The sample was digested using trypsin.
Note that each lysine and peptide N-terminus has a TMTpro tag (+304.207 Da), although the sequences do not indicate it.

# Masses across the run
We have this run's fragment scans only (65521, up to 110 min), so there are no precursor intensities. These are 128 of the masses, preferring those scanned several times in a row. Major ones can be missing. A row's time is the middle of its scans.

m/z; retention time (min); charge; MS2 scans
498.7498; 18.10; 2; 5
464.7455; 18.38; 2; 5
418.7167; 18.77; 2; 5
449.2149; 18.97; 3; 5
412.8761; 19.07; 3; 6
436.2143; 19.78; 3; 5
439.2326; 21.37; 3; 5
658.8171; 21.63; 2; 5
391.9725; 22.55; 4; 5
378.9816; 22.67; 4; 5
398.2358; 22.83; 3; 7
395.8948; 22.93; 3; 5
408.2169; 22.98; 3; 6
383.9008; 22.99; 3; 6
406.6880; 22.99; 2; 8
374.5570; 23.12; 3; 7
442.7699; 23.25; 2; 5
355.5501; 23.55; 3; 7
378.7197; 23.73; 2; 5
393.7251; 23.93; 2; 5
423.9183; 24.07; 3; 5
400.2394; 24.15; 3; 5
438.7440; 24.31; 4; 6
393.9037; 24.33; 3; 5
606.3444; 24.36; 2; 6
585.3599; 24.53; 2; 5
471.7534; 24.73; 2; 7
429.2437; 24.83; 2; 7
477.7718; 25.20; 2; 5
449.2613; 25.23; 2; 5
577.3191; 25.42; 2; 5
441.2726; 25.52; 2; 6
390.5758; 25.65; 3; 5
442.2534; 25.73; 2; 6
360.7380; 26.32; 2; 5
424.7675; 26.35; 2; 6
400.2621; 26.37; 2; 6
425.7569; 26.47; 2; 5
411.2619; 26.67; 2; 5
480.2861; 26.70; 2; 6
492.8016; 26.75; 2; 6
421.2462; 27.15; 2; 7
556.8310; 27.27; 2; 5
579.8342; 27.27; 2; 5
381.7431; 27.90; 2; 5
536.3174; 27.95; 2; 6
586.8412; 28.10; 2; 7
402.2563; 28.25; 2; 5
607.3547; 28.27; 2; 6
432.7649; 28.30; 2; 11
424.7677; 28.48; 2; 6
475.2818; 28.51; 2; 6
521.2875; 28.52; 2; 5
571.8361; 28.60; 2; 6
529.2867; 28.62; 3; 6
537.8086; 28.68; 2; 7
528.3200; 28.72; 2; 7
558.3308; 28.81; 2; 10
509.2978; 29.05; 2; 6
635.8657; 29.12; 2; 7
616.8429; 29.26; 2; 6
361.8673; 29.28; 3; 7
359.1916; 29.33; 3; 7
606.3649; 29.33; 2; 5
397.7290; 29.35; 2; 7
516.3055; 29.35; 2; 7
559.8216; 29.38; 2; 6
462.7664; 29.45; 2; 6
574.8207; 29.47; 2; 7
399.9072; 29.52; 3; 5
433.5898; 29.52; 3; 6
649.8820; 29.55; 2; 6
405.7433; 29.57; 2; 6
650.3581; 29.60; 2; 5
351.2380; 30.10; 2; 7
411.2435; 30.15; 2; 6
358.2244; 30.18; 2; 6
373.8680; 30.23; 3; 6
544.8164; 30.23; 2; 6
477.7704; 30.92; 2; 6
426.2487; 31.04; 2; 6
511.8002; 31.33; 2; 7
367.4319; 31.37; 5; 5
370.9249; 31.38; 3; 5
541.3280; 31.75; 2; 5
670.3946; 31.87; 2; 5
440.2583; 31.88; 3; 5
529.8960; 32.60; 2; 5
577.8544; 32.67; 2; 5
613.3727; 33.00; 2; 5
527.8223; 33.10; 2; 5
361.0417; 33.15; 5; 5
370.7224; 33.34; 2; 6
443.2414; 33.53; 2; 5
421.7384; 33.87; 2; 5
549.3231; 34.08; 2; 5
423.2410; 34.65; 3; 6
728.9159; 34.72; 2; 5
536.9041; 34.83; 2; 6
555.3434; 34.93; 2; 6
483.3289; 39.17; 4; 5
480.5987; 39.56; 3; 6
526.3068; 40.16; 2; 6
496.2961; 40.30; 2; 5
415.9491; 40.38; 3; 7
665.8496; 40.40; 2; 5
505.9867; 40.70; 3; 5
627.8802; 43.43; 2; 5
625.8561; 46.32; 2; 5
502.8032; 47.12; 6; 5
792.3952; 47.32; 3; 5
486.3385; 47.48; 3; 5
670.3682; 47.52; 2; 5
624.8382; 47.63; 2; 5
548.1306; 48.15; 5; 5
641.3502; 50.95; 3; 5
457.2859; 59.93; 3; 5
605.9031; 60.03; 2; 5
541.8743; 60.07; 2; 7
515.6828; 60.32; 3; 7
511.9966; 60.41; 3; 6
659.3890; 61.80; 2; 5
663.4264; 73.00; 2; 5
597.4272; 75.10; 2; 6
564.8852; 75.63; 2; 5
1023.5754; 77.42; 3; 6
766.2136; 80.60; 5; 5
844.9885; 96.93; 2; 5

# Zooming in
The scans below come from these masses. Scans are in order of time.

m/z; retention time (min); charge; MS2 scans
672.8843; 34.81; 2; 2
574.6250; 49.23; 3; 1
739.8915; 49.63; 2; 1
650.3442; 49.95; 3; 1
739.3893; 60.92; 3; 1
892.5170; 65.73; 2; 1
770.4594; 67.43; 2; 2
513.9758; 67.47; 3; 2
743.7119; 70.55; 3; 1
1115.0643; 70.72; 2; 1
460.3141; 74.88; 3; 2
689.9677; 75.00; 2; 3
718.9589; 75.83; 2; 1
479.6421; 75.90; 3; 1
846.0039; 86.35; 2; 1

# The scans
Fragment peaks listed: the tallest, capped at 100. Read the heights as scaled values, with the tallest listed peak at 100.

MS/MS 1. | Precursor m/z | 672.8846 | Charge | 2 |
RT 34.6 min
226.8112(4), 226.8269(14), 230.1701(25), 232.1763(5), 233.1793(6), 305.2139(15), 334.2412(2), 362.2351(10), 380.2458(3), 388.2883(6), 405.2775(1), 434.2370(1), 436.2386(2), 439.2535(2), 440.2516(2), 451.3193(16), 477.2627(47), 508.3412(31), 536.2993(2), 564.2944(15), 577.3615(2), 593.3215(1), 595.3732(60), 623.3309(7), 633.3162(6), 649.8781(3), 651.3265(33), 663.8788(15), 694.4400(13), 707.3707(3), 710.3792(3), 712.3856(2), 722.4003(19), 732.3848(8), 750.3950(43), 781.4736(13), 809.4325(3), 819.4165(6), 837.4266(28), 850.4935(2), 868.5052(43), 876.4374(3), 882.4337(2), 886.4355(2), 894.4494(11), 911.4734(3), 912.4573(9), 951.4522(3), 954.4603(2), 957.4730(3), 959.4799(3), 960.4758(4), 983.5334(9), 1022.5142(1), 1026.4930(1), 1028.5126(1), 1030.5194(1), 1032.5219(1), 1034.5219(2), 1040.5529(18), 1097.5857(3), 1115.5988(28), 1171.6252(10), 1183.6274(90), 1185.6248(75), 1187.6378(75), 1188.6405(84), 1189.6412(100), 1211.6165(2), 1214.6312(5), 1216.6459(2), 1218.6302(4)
Top hit: GDSSVSGK (0.99)
Assignments:
| m/z | ion |
|---|---|
| 451.3193 | y1 |
| 508.3412 | y2 |
| 595.3732 | y3 |
| 694.4400 | y4 |
| 781.4736 | y5 |
| 868.5052 | y6 |
| 983.5334 | y7 |
| 362.2351 | b1 |
| 477.2627 | b2 |
| 564.2944 | b3 |
| 651.3265 | b4 |
| 750.3950 | b5 |
| 837.4266 | b6 |
| 894.4494 | b7 |
| 577.3615 | y3-H2O |
| 850.4935 | y6-H2O |
| 633.3162 | b4-H2O |
| 732.3848 | b5-H2O |
| 819.4165 | b6-H2O |
| 876.4374 | b7-H2O |
| 334.2412 | a1 |
| 536.2993 | a3 |
| 623.3309 | a4 |
| 722.4003 | a5 |
| 809.4325 | a6 |
| 663.8788 | parent-H2O²⁺ |
| 305.2139 | cleaved tag |

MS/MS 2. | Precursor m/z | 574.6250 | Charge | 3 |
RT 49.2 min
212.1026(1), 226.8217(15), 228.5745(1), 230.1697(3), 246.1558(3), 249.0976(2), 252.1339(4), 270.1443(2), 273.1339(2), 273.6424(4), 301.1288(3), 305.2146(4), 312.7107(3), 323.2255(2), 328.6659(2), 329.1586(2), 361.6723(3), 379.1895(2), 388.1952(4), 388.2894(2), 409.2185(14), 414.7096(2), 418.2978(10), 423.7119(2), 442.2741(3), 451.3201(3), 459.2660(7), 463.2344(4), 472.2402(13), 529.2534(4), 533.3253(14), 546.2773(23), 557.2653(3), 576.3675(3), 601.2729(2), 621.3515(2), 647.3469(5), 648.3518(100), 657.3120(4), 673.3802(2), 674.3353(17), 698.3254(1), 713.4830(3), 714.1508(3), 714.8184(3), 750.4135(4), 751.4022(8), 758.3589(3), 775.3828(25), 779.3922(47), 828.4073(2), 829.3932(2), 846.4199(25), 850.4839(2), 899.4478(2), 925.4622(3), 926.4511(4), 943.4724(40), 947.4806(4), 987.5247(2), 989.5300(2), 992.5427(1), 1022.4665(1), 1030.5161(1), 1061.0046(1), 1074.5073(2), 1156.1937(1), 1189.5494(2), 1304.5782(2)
Top hit: LDDMPATQHYAR (0.99)
Assignments:
| m/z | ion |
|---|---|
| 246.1558 | y2 |
| 409.2185 | y3 |
| 546.2773 | y4 |
| 273.6424 | y4²⁺ |
| 674.3353 | y5 |
| 775.3828 | y6 |
| 388.1952 | y6²⁺ |
| 846.4199 | y7 |
| 423.7119 | y7²⁺ |
| 943.4724 | y8 |
| 472.2402 | y8²⁺ |
| 1074.5073 | y9 |
| 1189.5494 | y10 |
| 1304.5782 | y11 |
| 418.2978 | b1 |
| 533.3253 | b2 |
| 648.3518 | b3 |
| 779.3922 | b4 |
| 947.4806 | b6 |
| 529.2534 | y4-NH3 |
| 657.3120 | y5-NH3 |
| 329.1586 | y5-NH3²⁺ |
| 758.3589 | y6-NH3 |
| 379.1895 | y6-H2O²⁺ |
| 828.4073 | y7-H2O |
| 829.3932 | y7-NH3 |
| 414.7096 | y7-H2O²⁺ |
| 925.4622 | y8-H2O |
| 926.4511 | y8-NH3 |
| 463.2344 | y8-H2O²⁺ |
| 1030.5161 | b7-H2O |
| 252.1339 | internal PAT-H2O |
| 270.1443 | internal PAT |
| 273.1339 | internal HY-CO |
| 301.1288 | internal HY |
| 698.3254 | internal PATQHY |
| 305.2146 | cleaved tag |

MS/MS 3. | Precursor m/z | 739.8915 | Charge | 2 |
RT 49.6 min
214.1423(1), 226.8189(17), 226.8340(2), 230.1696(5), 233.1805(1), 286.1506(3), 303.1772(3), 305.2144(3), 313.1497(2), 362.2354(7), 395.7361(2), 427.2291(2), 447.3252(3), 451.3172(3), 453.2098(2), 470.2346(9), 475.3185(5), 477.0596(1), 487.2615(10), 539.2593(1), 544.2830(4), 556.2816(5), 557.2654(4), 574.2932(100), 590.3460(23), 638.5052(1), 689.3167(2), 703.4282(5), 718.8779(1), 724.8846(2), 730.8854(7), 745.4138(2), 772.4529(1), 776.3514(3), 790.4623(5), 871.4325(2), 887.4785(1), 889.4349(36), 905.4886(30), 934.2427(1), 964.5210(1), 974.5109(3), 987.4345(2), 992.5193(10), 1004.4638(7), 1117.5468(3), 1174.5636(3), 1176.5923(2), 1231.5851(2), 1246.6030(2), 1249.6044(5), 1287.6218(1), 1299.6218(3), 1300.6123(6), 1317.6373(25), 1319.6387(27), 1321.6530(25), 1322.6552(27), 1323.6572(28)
Top hit: GLDLSDSPSQR (0.99)
Assignments:
| m/z | ion |
|---|---|
| 303.1772 | y2 |
| 487.2615 | y4 |
| 574.2932 | y5 |
| 689.3167 | y6 |
| 776.3514 | y7 |
| 889.4349 | y8 |
| 1004.4638 | y9 |
| 1117.5468 | y10 |
| 362.2354 | b1 |
| 475.3185 | b2 |
| 590.3460 | b3 |
| 703.4282 | b4 |
| 790.4623 | b5 |
| 905.4886 | b6 |
| 992.5193 | b7 |
| 286.1506 | y2-NH3 |
| 470.2346 | y4-NH3 |
| 556.2816 | y5-H2O |
| 557.2654 | y5-NH3 |
| 871.4325 | y8-H2O |
| 987.4345 | y9-NH3 |
| 772.4529 | b5-H2O |
| 887.4785 | b6-H2O |
| 974.5109 | b7-H2O |
| 447.3252 | a2 |
| 964.5210 | a7 |
| 730.8854 | parent-H2O²⁺ |
| 313.1497 | internal PSQ |
| 305.2144 | cleaved tag |

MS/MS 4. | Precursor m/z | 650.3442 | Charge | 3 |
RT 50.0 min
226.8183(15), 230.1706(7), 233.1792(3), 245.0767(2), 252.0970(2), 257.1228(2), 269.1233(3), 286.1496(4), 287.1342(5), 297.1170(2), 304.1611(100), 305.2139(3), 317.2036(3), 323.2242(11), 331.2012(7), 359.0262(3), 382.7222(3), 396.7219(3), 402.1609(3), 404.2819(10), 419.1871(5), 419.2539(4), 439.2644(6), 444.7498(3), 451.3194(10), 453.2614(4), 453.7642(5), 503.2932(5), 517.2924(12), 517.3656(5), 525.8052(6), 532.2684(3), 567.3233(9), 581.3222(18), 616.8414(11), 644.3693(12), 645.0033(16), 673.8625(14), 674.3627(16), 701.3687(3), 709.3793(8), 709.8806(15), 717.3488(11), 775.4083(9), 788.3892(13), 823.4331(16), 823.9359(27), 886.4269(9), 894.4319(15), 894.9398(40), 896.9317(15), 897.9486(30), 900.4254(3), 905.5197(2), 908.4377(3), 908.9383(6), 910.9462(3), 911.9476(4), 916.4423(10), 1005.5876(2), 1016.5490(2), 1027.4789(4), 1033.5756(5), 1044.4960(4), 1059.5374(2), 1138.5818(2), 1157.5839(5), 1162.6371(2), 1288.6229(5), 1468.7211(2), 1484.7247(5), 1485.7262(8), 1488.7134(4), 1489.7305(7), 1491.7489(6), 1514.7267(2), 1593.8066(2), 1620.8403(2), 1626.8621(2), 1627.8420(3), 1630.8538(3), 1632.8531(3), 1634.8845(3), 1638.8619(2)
Top hit: RAEMLQQANALDER (0.99)
Assignments:
| m/z | ion |
|---|---|
| 304.1611 | y2 |
| 419.1871 | y3 |
| 532.2684 | y4 |
| 717.3488 | y6 |
| 788.3892 | y7 |
| 916.4423 | y8 |
| 1044.4960 | y9 |
| 1157.5839 | y10 |
| 1288.6229 | y11 |
| 1488.7134 | y13 |
| 331.2012 | b3²⁺ |
| 396.7219 | b4²⁺ |
| 905.5197 | b5 |
| 453.2614 | b5²⁺ |
| 1033.5756 | b6 |
| 517.2924 | b6²⁺ |
| 581.3222 | b7²⁺ |
| 616.8414 | b8²⁺ |
| 673.8625 | b9²⁺ |
| 709.3793 | b10²⁺ |
| 823.4331 | b12²⁺ |
| 286.1496 | y2-H2O |
| 287.1342 | y2-NH3 |
| 402.1609 | y3-NH3 |
| 1027.4789 | y9-NH3 |
| 644.3693 | b3-NH3 |
| 775.4083 | b4-NH3 |
| 444.7498 | b5-NH3²⁺ |
| 1016.5490 | b6-NH3 |
| 1627.8420 | b12-H2O |
| 1005.5876 | a6 |
| 245.0767 | internal DE |
| 257.1228 | internal QQ |
| 305.2139 | cleaved tag |
| 674.3627 | b9²⁺ 13C |
| 823.9359 | b12²⁺ 13C |

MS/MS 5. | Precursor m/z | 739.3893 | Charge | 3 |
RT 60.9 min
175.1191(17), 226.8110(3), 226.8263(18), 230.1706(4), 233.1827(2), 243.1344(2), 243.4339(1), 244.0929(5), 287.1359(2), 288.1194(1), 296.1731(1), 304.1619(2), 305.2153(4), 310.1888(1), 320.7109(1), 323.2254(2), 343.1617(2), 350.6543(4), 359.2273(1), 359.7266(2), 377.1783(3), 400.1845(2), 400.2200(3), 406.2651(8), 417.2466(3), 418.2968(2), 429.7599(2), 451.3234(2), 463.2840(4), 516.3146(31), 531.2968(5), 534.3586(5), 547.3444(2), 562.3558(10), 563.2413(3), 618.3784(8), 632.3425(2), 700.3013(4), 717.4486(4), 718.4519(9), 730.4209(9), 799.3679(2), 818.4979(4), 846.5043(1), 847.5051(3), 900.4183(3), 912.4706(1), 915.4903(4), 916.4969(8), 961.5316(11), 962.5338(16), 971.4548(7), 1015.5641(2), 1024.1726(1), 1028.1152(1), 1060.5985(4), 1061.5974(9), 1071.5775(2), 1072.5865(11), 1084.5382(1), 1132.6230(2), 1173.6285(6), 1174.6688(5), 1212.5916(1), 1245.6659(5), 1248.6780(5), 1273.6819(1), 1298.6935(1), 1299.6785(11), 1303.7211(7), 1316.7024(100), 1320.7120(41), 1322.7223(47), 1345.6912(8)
Top hit: IEAVTGEGAIATVHADSDR (0.90)
Assignments:
| m/z | ion |
|---|---|
| 175.1191 | y1 |
| 377.1783 | y3 |
| 563.2413 | y5 |
| 700.3013 | y6 |
| 350.6543 | y6²⁺ |
| 799.3679 | y7 |
| 400.1845 | y7²⁺ |
| 900.4183 | y8 |
| 971.4548 | y9 |
| 1084.5382 | y10 |
| 1212.5916 | y12 |
| 418.2968 | b1 |
| 547.3444 | b2 |
| 618.3784 | b3 |
| 717.4486 | b4 |
| 818.4979 | b5 |
| 1132.6230 | b9 |
| 305.2153 | cleaved tag |
Looks chimeric with: TGVGVQDVLER (2+, m/z 738.92): y2 304.1619, y3 417.2466, b2 463.2840, y4 516.3146, b3 562.3558, b6 846.5043, y8 915.4903, b7 961.5316, b8 1060.5985, y10 1071.5775

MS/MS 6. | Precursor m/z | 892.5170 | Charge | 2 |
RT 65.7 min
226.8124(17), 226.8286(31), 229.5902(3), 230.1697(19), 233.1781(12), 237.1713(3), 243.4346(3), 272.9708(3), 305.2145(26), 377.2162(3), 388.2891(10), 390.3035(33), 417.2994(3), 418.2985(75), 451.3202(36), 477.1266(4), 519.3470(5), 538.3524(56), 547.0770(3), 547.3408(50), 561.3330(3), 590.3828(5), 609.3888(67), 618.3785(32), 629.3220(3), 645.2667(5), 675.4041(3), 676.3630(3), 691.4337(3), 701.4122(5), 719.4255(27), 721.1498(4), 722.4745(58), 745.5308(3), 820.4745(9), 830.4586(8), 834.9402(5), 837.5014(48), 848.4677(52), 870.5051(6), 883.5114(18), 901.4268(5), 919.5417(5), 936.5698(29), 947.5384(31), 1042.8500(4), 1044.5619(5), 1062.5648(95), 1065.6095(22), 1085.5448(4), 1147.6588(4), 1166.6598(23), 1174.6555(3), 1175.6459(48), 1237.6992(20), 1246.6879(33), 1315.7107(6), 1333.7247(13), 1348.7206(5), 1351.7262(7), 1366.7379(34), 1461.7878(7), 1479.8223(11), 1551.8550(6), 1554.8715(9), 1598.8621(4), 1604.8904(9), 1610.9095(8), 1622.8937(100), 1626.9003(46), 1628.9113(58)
Top hit: IEATEVDIASK (0.99)
Assignments:
| m/z | ion |
|---|---|
| 451.3202 | y1 |
| 538.3524 | y2 |
| 609.3888 | y3 |
| 722.4745 | y4 |
| 837.5014 | y5 |
| 936.5698 | y6 |
| 1065.6095 | y7 |
| 1166.6598 | y8 |
| 1237.6992 | y9 |
| 1366.7379 | y10 |
| 418.2985 | b1 |
| 547.3408 | b2 |
| 618.3785 | b3 |
| 719.4255 | b4 |
| 848.4677 | b5 |
| 947.5384 | b6 |
| 1062.5648 | b7 |
| 1175.6459 | b8 |
| 1246.6879 | b9 |
| 1333.7247 | b10 |
| 820.4745 | y5-NH3 |
| 919.5417 | y6-NH3 |
| 1348.7206 | y10-H2O |
| 701.4122 | b4-H2O |
| 830.4586 | b5-H2O |
| 1044.5619 | b7-H2O |
| 1315.7107 | b10-H2O |
| 390.3035 | a1 |
| 519.3470 | a2 |
| 590.3828 | a3 |
| 691.4337 | a4 |
| 1147.6588 | a8 |
| 883.5114 | parent-H2O²⁺ |
| 305.2145 | cleaved tag |

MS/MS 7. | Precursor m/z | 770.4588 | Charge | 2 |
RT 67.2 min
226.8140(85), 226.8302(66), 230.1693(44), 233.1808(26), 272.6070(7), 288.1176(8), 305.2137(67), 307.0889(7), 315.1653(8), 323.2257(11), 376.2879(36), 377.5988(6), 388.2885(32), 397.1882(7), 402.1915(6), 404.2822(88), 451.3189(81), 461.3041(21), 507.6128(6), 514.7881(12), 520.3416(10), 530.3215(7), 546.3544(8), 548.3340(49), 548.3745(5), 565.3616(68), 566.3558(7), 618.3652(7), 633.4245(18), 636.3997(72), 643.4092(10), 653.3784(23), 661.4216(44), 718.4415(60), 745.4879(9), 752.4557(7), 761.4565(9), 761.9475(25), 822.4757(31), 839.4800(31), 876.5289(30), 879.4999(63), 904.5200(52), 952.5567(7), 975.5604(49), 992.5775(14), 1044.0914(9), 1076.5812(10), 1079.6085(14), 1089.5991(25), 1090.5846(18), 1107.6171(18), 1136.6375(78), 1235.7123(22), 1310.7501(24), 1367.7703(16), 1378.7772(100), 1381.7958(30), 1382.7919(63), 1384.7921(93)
Top hit: VGSLGWANK (0.99)
Assignments:
| m/z | ion |
|---|---|
| 451.3189 | y1 |
| 565.3616 | y2 |
| 636.3997 | y3 |
| 822.4757 | y4 |
| 879.4999 | y5 |
| 992.5775 | y6 |
| 1079.6085 | y7 |
| 1136.6375 | y8 |
| 404.2822 | b1 |
| 461.3041 | b2 |
| 548.3340 | b3 |
| 661.4216 | b4 |
| 718.4415 | b5 |
| 904.5200 | b6 |
| 975.5604 | b7 |
| 1089.5991 | b8 |
| 530.3215 | b3-H2O |
| 643.4092 | b4-H2O |
| 376.2879 | a1 |
| 520.3416 | a3 |
| 633.4245 | a4 |
| 876.5289 | a6 |
| 761.4565 | parent-H2O²⁺ |
| 761.9475 | parent-NH3²⁺ |
| 315.1653 | internal GSLG |
| 305.2137 | cleaved tag |

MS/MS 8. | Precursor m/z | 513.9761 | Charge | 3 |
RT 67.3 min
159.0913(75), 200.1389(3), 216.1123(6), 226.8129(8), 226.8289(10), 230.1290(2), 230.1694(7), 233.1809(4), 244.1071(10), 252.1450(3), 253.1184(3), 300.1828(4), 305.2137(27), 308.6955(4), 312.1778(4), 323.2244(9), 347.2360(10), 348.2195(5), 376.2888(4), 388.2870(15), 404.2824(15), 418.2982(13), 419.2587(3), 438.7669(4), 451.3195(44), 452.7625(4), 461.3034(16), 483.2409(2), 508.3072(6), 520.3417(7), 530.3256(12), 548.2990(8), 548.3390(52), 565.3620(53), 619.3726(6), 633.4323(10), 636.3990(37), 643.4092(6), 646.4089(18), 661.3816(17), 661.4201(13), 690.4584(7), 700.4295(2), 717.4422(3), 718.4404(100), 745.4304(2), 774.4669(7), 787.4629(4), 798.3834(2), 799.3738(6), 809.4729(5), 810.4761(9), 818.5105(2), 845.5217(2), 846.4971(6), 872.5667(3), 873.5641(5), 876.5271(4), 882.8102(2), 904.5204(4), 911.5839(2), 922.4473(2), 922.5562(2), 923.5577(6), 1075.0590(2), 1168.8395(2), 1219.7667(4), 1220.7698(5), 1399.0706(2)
The same neutral mass as scan 7, at another charge and at about the same time. Shared peaks include that scan's b2, b3, b4, b5, b6, y1, y2 and y3.
Top hit: VGSLGWANK (0.99)
Assignments:
| m/z | ion |
|---|---|
| 451.3195 | y1 |
| 565.3620 | y2 |
| 636.3990 | y3 |
| 404.2824 | b1 |
| 461.3034 | b2 |
| 548.3390 | b3 |
| 661.4201 | b4 |
| 718.4404 | b5 |
| 904.5204 | b6 |
| 619.3726 | y3-NH3 |
| 530.3256 | b3-H2O |
| 643.4092 | b4-H2O |
| 700.4295 | b5-H2O |
| 376.2888 | a1 |
| 520.3417 | a3 |
| 876.5271 | a6 |
| 216.1123 | internal GW-CO |
| 244.1071 | internal GW |
| 159.0913 | W immonium |
| 305.2137 | cleaved tag |

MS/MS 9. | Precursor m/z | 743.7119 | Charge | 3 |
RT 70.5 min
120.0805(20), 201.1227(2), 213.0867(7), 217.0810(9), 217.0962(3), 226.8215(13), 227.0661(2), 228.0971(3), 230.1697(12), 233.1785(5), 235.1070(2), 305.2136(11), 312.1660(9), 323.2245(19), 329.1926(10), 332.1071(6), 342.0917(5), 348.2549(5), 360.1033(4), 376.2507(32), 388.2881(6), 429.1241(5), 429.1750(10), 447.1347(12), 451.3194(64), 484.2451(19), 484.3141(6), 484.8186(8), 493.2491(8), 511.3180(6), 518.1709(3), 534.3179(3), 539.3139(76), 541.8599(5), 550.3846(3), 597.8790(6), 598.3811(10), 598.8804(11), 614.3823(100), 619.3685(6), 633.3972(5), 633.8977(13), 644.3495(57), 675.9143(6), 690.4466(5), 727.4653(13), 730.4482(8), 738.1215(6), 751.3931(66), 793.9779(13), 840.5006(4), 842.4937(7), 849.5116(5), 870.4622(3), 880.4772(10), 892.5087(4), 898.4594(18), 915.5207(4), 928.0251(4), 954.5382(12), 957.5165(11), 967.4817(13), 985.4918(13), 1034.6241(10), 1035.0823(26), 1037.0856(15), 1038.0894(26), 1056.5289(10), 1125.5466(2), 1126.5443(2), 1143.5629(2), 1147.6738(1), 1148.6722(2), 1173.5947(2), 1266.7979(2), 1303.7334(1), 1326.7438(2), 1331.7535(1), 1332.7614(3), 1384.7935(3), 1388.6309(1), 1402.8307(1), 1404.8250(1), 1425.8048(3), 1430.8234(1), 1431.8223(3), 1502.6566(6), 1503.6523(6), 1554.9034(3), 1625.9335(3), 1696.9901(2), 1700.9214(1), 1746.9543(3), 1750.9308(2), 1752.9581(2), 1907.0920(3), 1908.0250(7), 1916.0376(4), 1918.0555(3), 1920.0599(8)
Top hit: AYPDFSASEDDIYK (0.99)
Assignments:
| m/z | ion |
|---|---|
| 451.3194 | y1 |
| 614.3823 | y2 |
| 727.4653 | y3 |
| 842.4937 | y4 |
| 957.5165 | y5 |
| 1173.5947 | y7 |
| 376.2507 | b1 |
| 539.3139 | b2 |
| 751.3931 | b4 |
| 898.4594 | b5 |
| 985.4918 | b6 |
| 1056.5289 | b7 |
| 1143.5629 | b8 |
| 1502.6566 | b11 |
| 967.4817 | b6-H2O |
| 1125.5466 | b8-H2O |
| 348.2549 | a1 |
| 511.3180 | a2 |
| 870.4622 | a5 |
| 213.0867 | internal PD |
| 217.0810 | internal SE |
| 217.0962 | internal FS-H2O |
| 235.1070 | internal FS |
| 332.1071 | internal SED |
| 342.0917 | internal EDD-H2O |
| 360.1033 | internal EDD |
| 447.1347 | internal SEDD |
| 120.0805 | F immonium |
| 305.2136 | cleaved tag |
| 1126.5443 | b8-H2O 13C |
| 1503.6523 | b11 13C |

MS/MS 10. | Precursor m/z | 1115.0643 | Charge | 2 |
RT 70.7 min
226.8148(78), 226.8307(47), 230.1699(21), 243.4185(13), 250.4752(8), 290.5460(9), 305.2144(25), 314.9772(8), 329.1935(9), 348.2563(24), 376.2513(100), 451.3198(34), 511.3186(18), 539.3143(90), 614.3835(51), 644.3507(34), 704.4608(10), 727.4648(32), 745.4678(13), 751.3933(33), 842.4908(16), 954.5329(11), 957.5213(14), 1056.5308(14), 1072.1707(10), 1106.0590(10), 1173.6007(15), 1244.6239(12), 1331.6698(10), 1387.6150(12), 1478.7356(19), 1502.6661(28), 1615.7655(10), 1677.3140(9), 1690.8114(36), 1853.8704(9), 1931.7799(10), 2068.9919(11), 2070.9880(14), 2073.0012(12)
Same neutral mass as scan 9, at another charge and at about the same time. The peaks in common include that scan's b7, b11, y1, y2, y3, y4, y5 and y7.
Top hit: AYPDFSASEDDIYK (0.99)
Assignments:
| m/z | ion |
|---|---|
| 451.3198 | y1 |
| 614.3835 | y2 |
| 727.4648 | y3 |
| 842.4908 | y4 |
| 957.5213 | y5 |
| 1173.6007 | y7 |
| 1244.6239 | y8 |
| 1331.6698 | y9 |
| 1478.7356 | y10 |
| 1690.8114 | y12 |
| 1853.8704 | y13 |
| 376.2513 | b1 |
| 539.3143 | b2 |
| 751.3933 | b4 |
| 1056.5308 | b7 |
| 1387.6150 | b10 |
| 1502.6661 | b11 |
| 1615.7655 | b12 |
| 348.2563 | a1 |
| 511.3186 | a2 |
| 1106.0590 | parent-H2O²⁺ |
| 305.2144 | cleaved tag |

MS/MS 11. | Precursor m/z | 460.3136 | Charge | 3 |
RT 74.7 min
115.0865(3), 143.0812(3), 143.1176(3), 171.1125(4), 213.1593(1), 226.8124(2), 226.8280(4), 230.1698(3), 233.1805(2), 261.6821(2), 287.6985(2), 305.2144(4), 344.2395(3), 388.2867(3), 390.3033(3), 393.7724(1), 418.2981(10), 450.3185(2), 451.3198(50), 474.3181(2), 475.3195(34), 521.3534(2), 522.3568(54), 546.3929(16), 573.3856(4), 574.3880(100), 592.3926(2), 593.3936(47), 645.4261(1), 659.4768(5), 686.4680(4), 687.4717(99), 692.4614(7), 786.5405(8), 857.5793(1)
Top hit: IGVLVAAK (0.99)
Assignments:
| m/z | ion |
|---|---|
| 451.3198 | y1 |
| 522.3568 | y2 |
| 261.6821 | y2²⁺ |
| 593.3936 | y3 |
| 692.4614 | y4 |
| 418.2981 | b1 |
| 475.3195 | b2 |
| 574.3880 | b3 |
| 687.4717 | b4 |
| 786.5405 | b5 |
| 857.5793 | b6 |
| 390.3033 | a1 |
| 546.3929 | a3 |
| 659.4768 | a4 |
| 115.0865 | internal AA-CO |
| 143.0812 | internal AA |
| 143.1176 | internal VA-CO |
| 171.1125 | internal VA |
| 213.1593 | internal VL |
| 305.2144 | cleaved tag |

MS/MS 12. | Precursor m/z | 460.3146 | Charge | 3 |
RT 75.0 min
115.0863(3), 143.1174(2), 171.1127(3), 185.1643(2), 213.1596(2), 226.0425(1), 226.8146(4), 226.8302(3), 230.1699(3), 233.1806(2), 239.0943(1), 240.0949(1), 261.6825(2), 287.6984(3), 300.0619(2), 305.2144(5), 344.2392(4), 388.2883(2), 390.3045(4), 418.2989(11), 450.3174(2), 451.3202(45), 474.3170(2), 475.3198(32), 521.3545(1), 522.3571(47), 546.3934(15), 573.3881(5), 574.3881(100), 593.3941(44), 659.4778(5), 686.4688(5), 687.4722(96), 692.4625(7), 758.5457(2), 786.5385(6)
Same precursor as scan 11 and at about the same time. Shared peaks include that scan's b3, b4, b5, y1, y2, y2²⁺, y3 and y4.
Top hit: IGVLVAAK (0.99)
Assignments:
| m/z | ion |
|---|---|
| 451.3202 | y1 |
| 522.3571 | y2 |
| 261.6825 | y2²⁺ |
| 593.3941 | y3 |
| 692.4625 | y4 |
| 418.2989 | b1 |
| 475.3198 | b2 |
| 574.3881 | b3 |
| 687.4722 | b4 |
| 786.5385 | b5 |
| 390.3045 | a1 |
| 546.3934 | a3 |
| 659.4778 | a4 |
| 758.5457 | a5 |
| 143.1174 | internal VA-CO |
| 171.1127 | internal VA |
| 185.1643 | internal VL-CO |
| 213.1596 | internal VL |
| 305.2144 | cleaved tag |

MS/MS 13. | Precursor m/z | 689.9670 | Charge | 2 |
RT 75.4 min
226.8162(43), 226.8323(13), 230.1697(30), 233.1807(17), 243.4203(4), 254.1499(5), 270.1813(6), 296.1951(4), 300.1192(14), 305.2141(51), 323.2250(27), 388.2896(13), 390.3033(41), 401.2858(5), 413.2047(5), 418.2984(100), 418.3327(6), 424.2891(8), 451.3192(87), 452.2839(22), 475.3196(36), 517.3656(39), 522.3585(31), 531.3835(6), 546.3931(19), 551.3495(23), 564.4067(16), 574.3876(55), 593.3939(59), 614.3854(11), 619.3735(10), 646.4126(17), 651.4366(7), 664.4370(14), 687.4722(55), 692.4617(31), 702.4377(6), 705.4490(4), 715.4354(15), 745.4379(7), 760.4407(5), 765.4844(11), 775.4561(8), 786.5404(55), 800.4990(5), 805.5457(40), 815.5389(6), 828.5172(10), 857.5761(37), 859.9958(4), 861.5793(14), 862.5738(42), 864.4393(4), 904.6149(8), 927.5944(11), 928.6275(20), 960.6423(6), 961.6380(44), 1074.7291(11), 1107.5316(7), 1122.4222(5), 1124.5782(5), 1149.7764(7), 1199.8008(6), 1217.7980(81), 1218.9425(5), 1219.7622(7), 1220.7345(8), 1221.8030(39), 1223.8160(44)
The same neutral mass as scan 11, in a different charge state. Shared peaks include scan 11's b3, b4, b5, b6, y1, y2, y3 and y4.
Top hit: IGVLVAAK (0.99)
Assignments:
| m/z | ion |
|---|---|
| 451.3192 | y1 |
| 522.3585 | y2 |
| 593.3939 | y3 |
| 692.4617 | y4 |
| 805.5457 | y5 |
| 904.6149 | y6 |
| 961.6380 | y7 |
| 418.2984 | b1 |
| 475.3196 | b2 |
| 574.3876 | b3 |
| 687.4722 | b4 |
| 786.5404 | b5 |
| 857.5761 | b6 |
| 390.3033 | a1 |
| 546.3931 | a3 |
| 270.1813 | internal GVL |
| 305.2141 | cleaved tag |

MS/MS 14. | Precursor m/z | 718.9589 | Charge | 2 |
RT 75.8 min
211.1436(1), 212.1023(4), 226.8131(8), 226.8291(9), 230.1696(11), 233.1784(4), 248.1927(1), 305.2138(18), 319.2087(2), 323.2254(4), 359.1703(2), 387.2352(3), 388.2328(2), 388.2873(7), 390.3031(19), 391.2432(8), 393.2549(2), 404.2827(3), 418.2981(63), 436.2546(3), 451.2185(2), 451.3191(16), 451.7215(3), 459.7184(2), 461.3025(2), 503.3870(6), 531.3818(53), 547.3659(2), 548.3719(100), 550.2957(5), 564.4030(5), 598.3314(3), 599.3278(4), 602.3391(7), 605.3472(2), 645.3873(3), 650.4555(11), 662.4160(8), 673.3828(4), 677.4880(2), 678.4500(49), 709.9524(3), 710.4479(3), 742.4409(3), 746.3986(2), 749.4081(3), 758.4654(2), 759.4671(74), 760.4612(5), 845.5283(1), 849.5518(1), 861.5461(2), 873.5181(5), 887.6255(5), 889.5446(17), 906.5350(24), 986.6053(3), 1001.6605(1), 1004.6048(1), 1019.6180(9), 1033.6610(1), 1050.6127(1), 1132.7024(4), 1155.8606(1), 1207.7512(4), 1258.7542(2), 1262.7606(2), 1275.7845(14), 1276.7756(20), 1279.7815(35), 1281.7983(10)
Top hit: LIFPNPK (0.99)
Assignments:
| m/z | ion |
|---|---|
| 451.3191 | y1 |
| 548.3719 | y2 |
| 662.4160 | y3 |
| 759.4671 | y4 |
| 906.5350 | y5 |
| 1019.6180 | y6 |
| 418.2981 | b1 |
| 531.3818 | b2 |
| 678.4500 | b3 |
| 889.5446 | b5 |
| 986.6053 | b6 |
| 645.3873 | y3-NH3 |
| 742.4409 | y4-NH3 |
| 390.3031 | a1 |
| 503.3870 | a2 |
| 650.4555 | a3 |
| 861.5461 | a5 |
| 709.9524 | parent-H2O²⁺ |
| 710.4479 | parent-NH3²⁺ |
| 212.1023 | internal PN |
| 359.1703 | internal FPN |
| 305.2138 | cleaved tag |

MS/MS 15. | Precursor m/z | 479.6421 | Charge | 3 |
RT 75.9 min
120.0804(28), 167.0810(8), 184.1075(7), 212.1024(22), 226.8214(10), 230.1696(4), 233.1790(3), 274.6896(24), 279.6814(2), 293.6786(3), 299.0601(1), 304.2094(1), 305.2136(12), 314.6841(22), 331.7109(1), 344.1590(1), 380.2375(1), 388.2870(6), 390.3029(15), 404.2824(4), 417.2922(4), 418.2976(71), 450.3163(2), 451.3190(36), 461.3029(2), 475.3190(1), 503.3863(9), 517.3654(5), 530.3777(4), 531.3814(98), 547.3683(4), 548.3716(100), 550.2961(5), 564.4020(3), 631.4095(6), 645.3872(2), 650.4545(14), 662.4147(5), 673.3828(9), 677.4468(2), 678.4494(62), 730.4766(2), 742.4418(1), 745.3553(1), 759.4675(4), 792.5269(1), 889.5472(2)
Same neutral mass as scan 14, at another charge and at about the same time. Shared peaks include that scan's b1, b2, b3, b5, y1, y2, y3 and y4.
Top hit: LIFPNPK (0.99)
Assignments:
| m/z | ion |
|---|---|
| 451.3190 | y1 |
| 548.3716 | y2 |
| 274.6896 | y2²⁺ |
| 662.4147 | y3 |
| 331.7109 | y3²⁺ |
| 759.4675 | y4 |
| 380.2375 | y4²⁺ |
| 418.2976 | b1 |
| 531.3814 | b2 |
| 678.4494 | b3 |
| 889.5472 | b5 |
| 645.3872 | y3-NH3 |
| 742.4418 | y4-NH3 |
| 390.3029 | a1 |
| 503.3863 | a2 |
| 650.4545 | a3 |
| 184.1075 | internal PN-CO |
| 212.1024 | internal PN |
| 120.0804 | F immonium |
| 305.2136 | cleaved tag |

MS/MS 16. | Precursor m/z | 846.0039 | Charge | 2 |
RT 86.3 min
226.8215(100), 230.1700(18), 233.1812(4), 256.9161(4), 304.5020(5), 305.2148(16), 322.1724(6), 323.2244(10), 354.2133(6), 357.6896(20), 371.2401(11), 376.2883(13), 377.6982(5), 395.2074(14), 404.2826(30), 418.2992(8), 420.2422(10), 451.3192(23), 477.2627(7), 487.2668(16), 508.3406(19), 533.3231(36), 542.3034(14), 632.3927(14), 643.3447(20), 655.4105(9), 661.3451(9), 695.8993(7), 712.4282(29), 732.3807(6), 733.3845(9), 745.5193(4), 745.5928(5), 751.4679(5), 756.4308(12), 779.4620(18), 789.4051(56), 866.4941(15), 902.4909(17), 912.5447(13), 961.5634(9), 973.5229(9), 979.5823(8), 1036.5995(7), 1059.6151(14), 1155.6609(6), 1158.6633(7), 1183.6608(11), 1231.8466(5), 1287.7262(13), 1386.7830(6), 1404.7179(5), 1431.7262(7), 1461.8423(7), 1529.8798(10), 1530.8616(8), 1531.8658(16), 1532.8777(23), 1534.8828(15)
Top hit: VEVFSLGFGK (0.99)
Assignments:
| m/z | ion |
|---|---|
| 451.3192 | y1 |
| 508.3406 | y2 |
| 655.4105 | y3 |
| 712.4282 | y4 |
| 912.5447 | y6 |
| 1059.6151 | y7 |
| 1287.7262 | y9 |
| 404.2826 | b1 |
| 533.3231 | b2 |
| 632.3927 | b3 |
| 779.4620 | b4 |
| 866.4941 | b5 |
| 979.5823 | b6 |
| 1036.5995 | b7 |
| 1183.6608 | b8 |
| 961.5634 | b6-H2O |
| 376.2883 | a1 |
| 751.4679 | a4 |
| 305.2148 | cleaved tag |

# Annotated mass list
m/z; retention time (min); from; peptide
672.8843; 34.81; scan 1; GDSSVSGK
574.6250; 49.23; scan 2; LDDMPATQHYAR
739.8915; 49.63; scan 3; GLDLSDSPSQR
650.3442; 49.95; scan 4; RAEMLQQANALDER
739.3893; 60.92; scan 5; IEAVTGEGAIATVHADSDR
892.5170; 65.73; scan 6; IEATEVDIASK
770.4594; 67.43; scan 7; VGSLGWANK
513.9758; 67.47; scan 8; VGSLGWANK
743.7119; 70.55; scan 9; AYPDFSASEDDIYK
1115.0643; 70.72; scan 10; AYPDFSASEDDIYK
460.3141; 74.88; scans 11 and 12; IGVLVAAK
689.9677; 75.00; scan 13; IGVLVAAK
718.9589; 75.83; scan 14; LIFPNPK
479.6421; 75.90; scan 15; LIFPNPK
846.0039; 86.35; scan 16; VEVFSLGFGK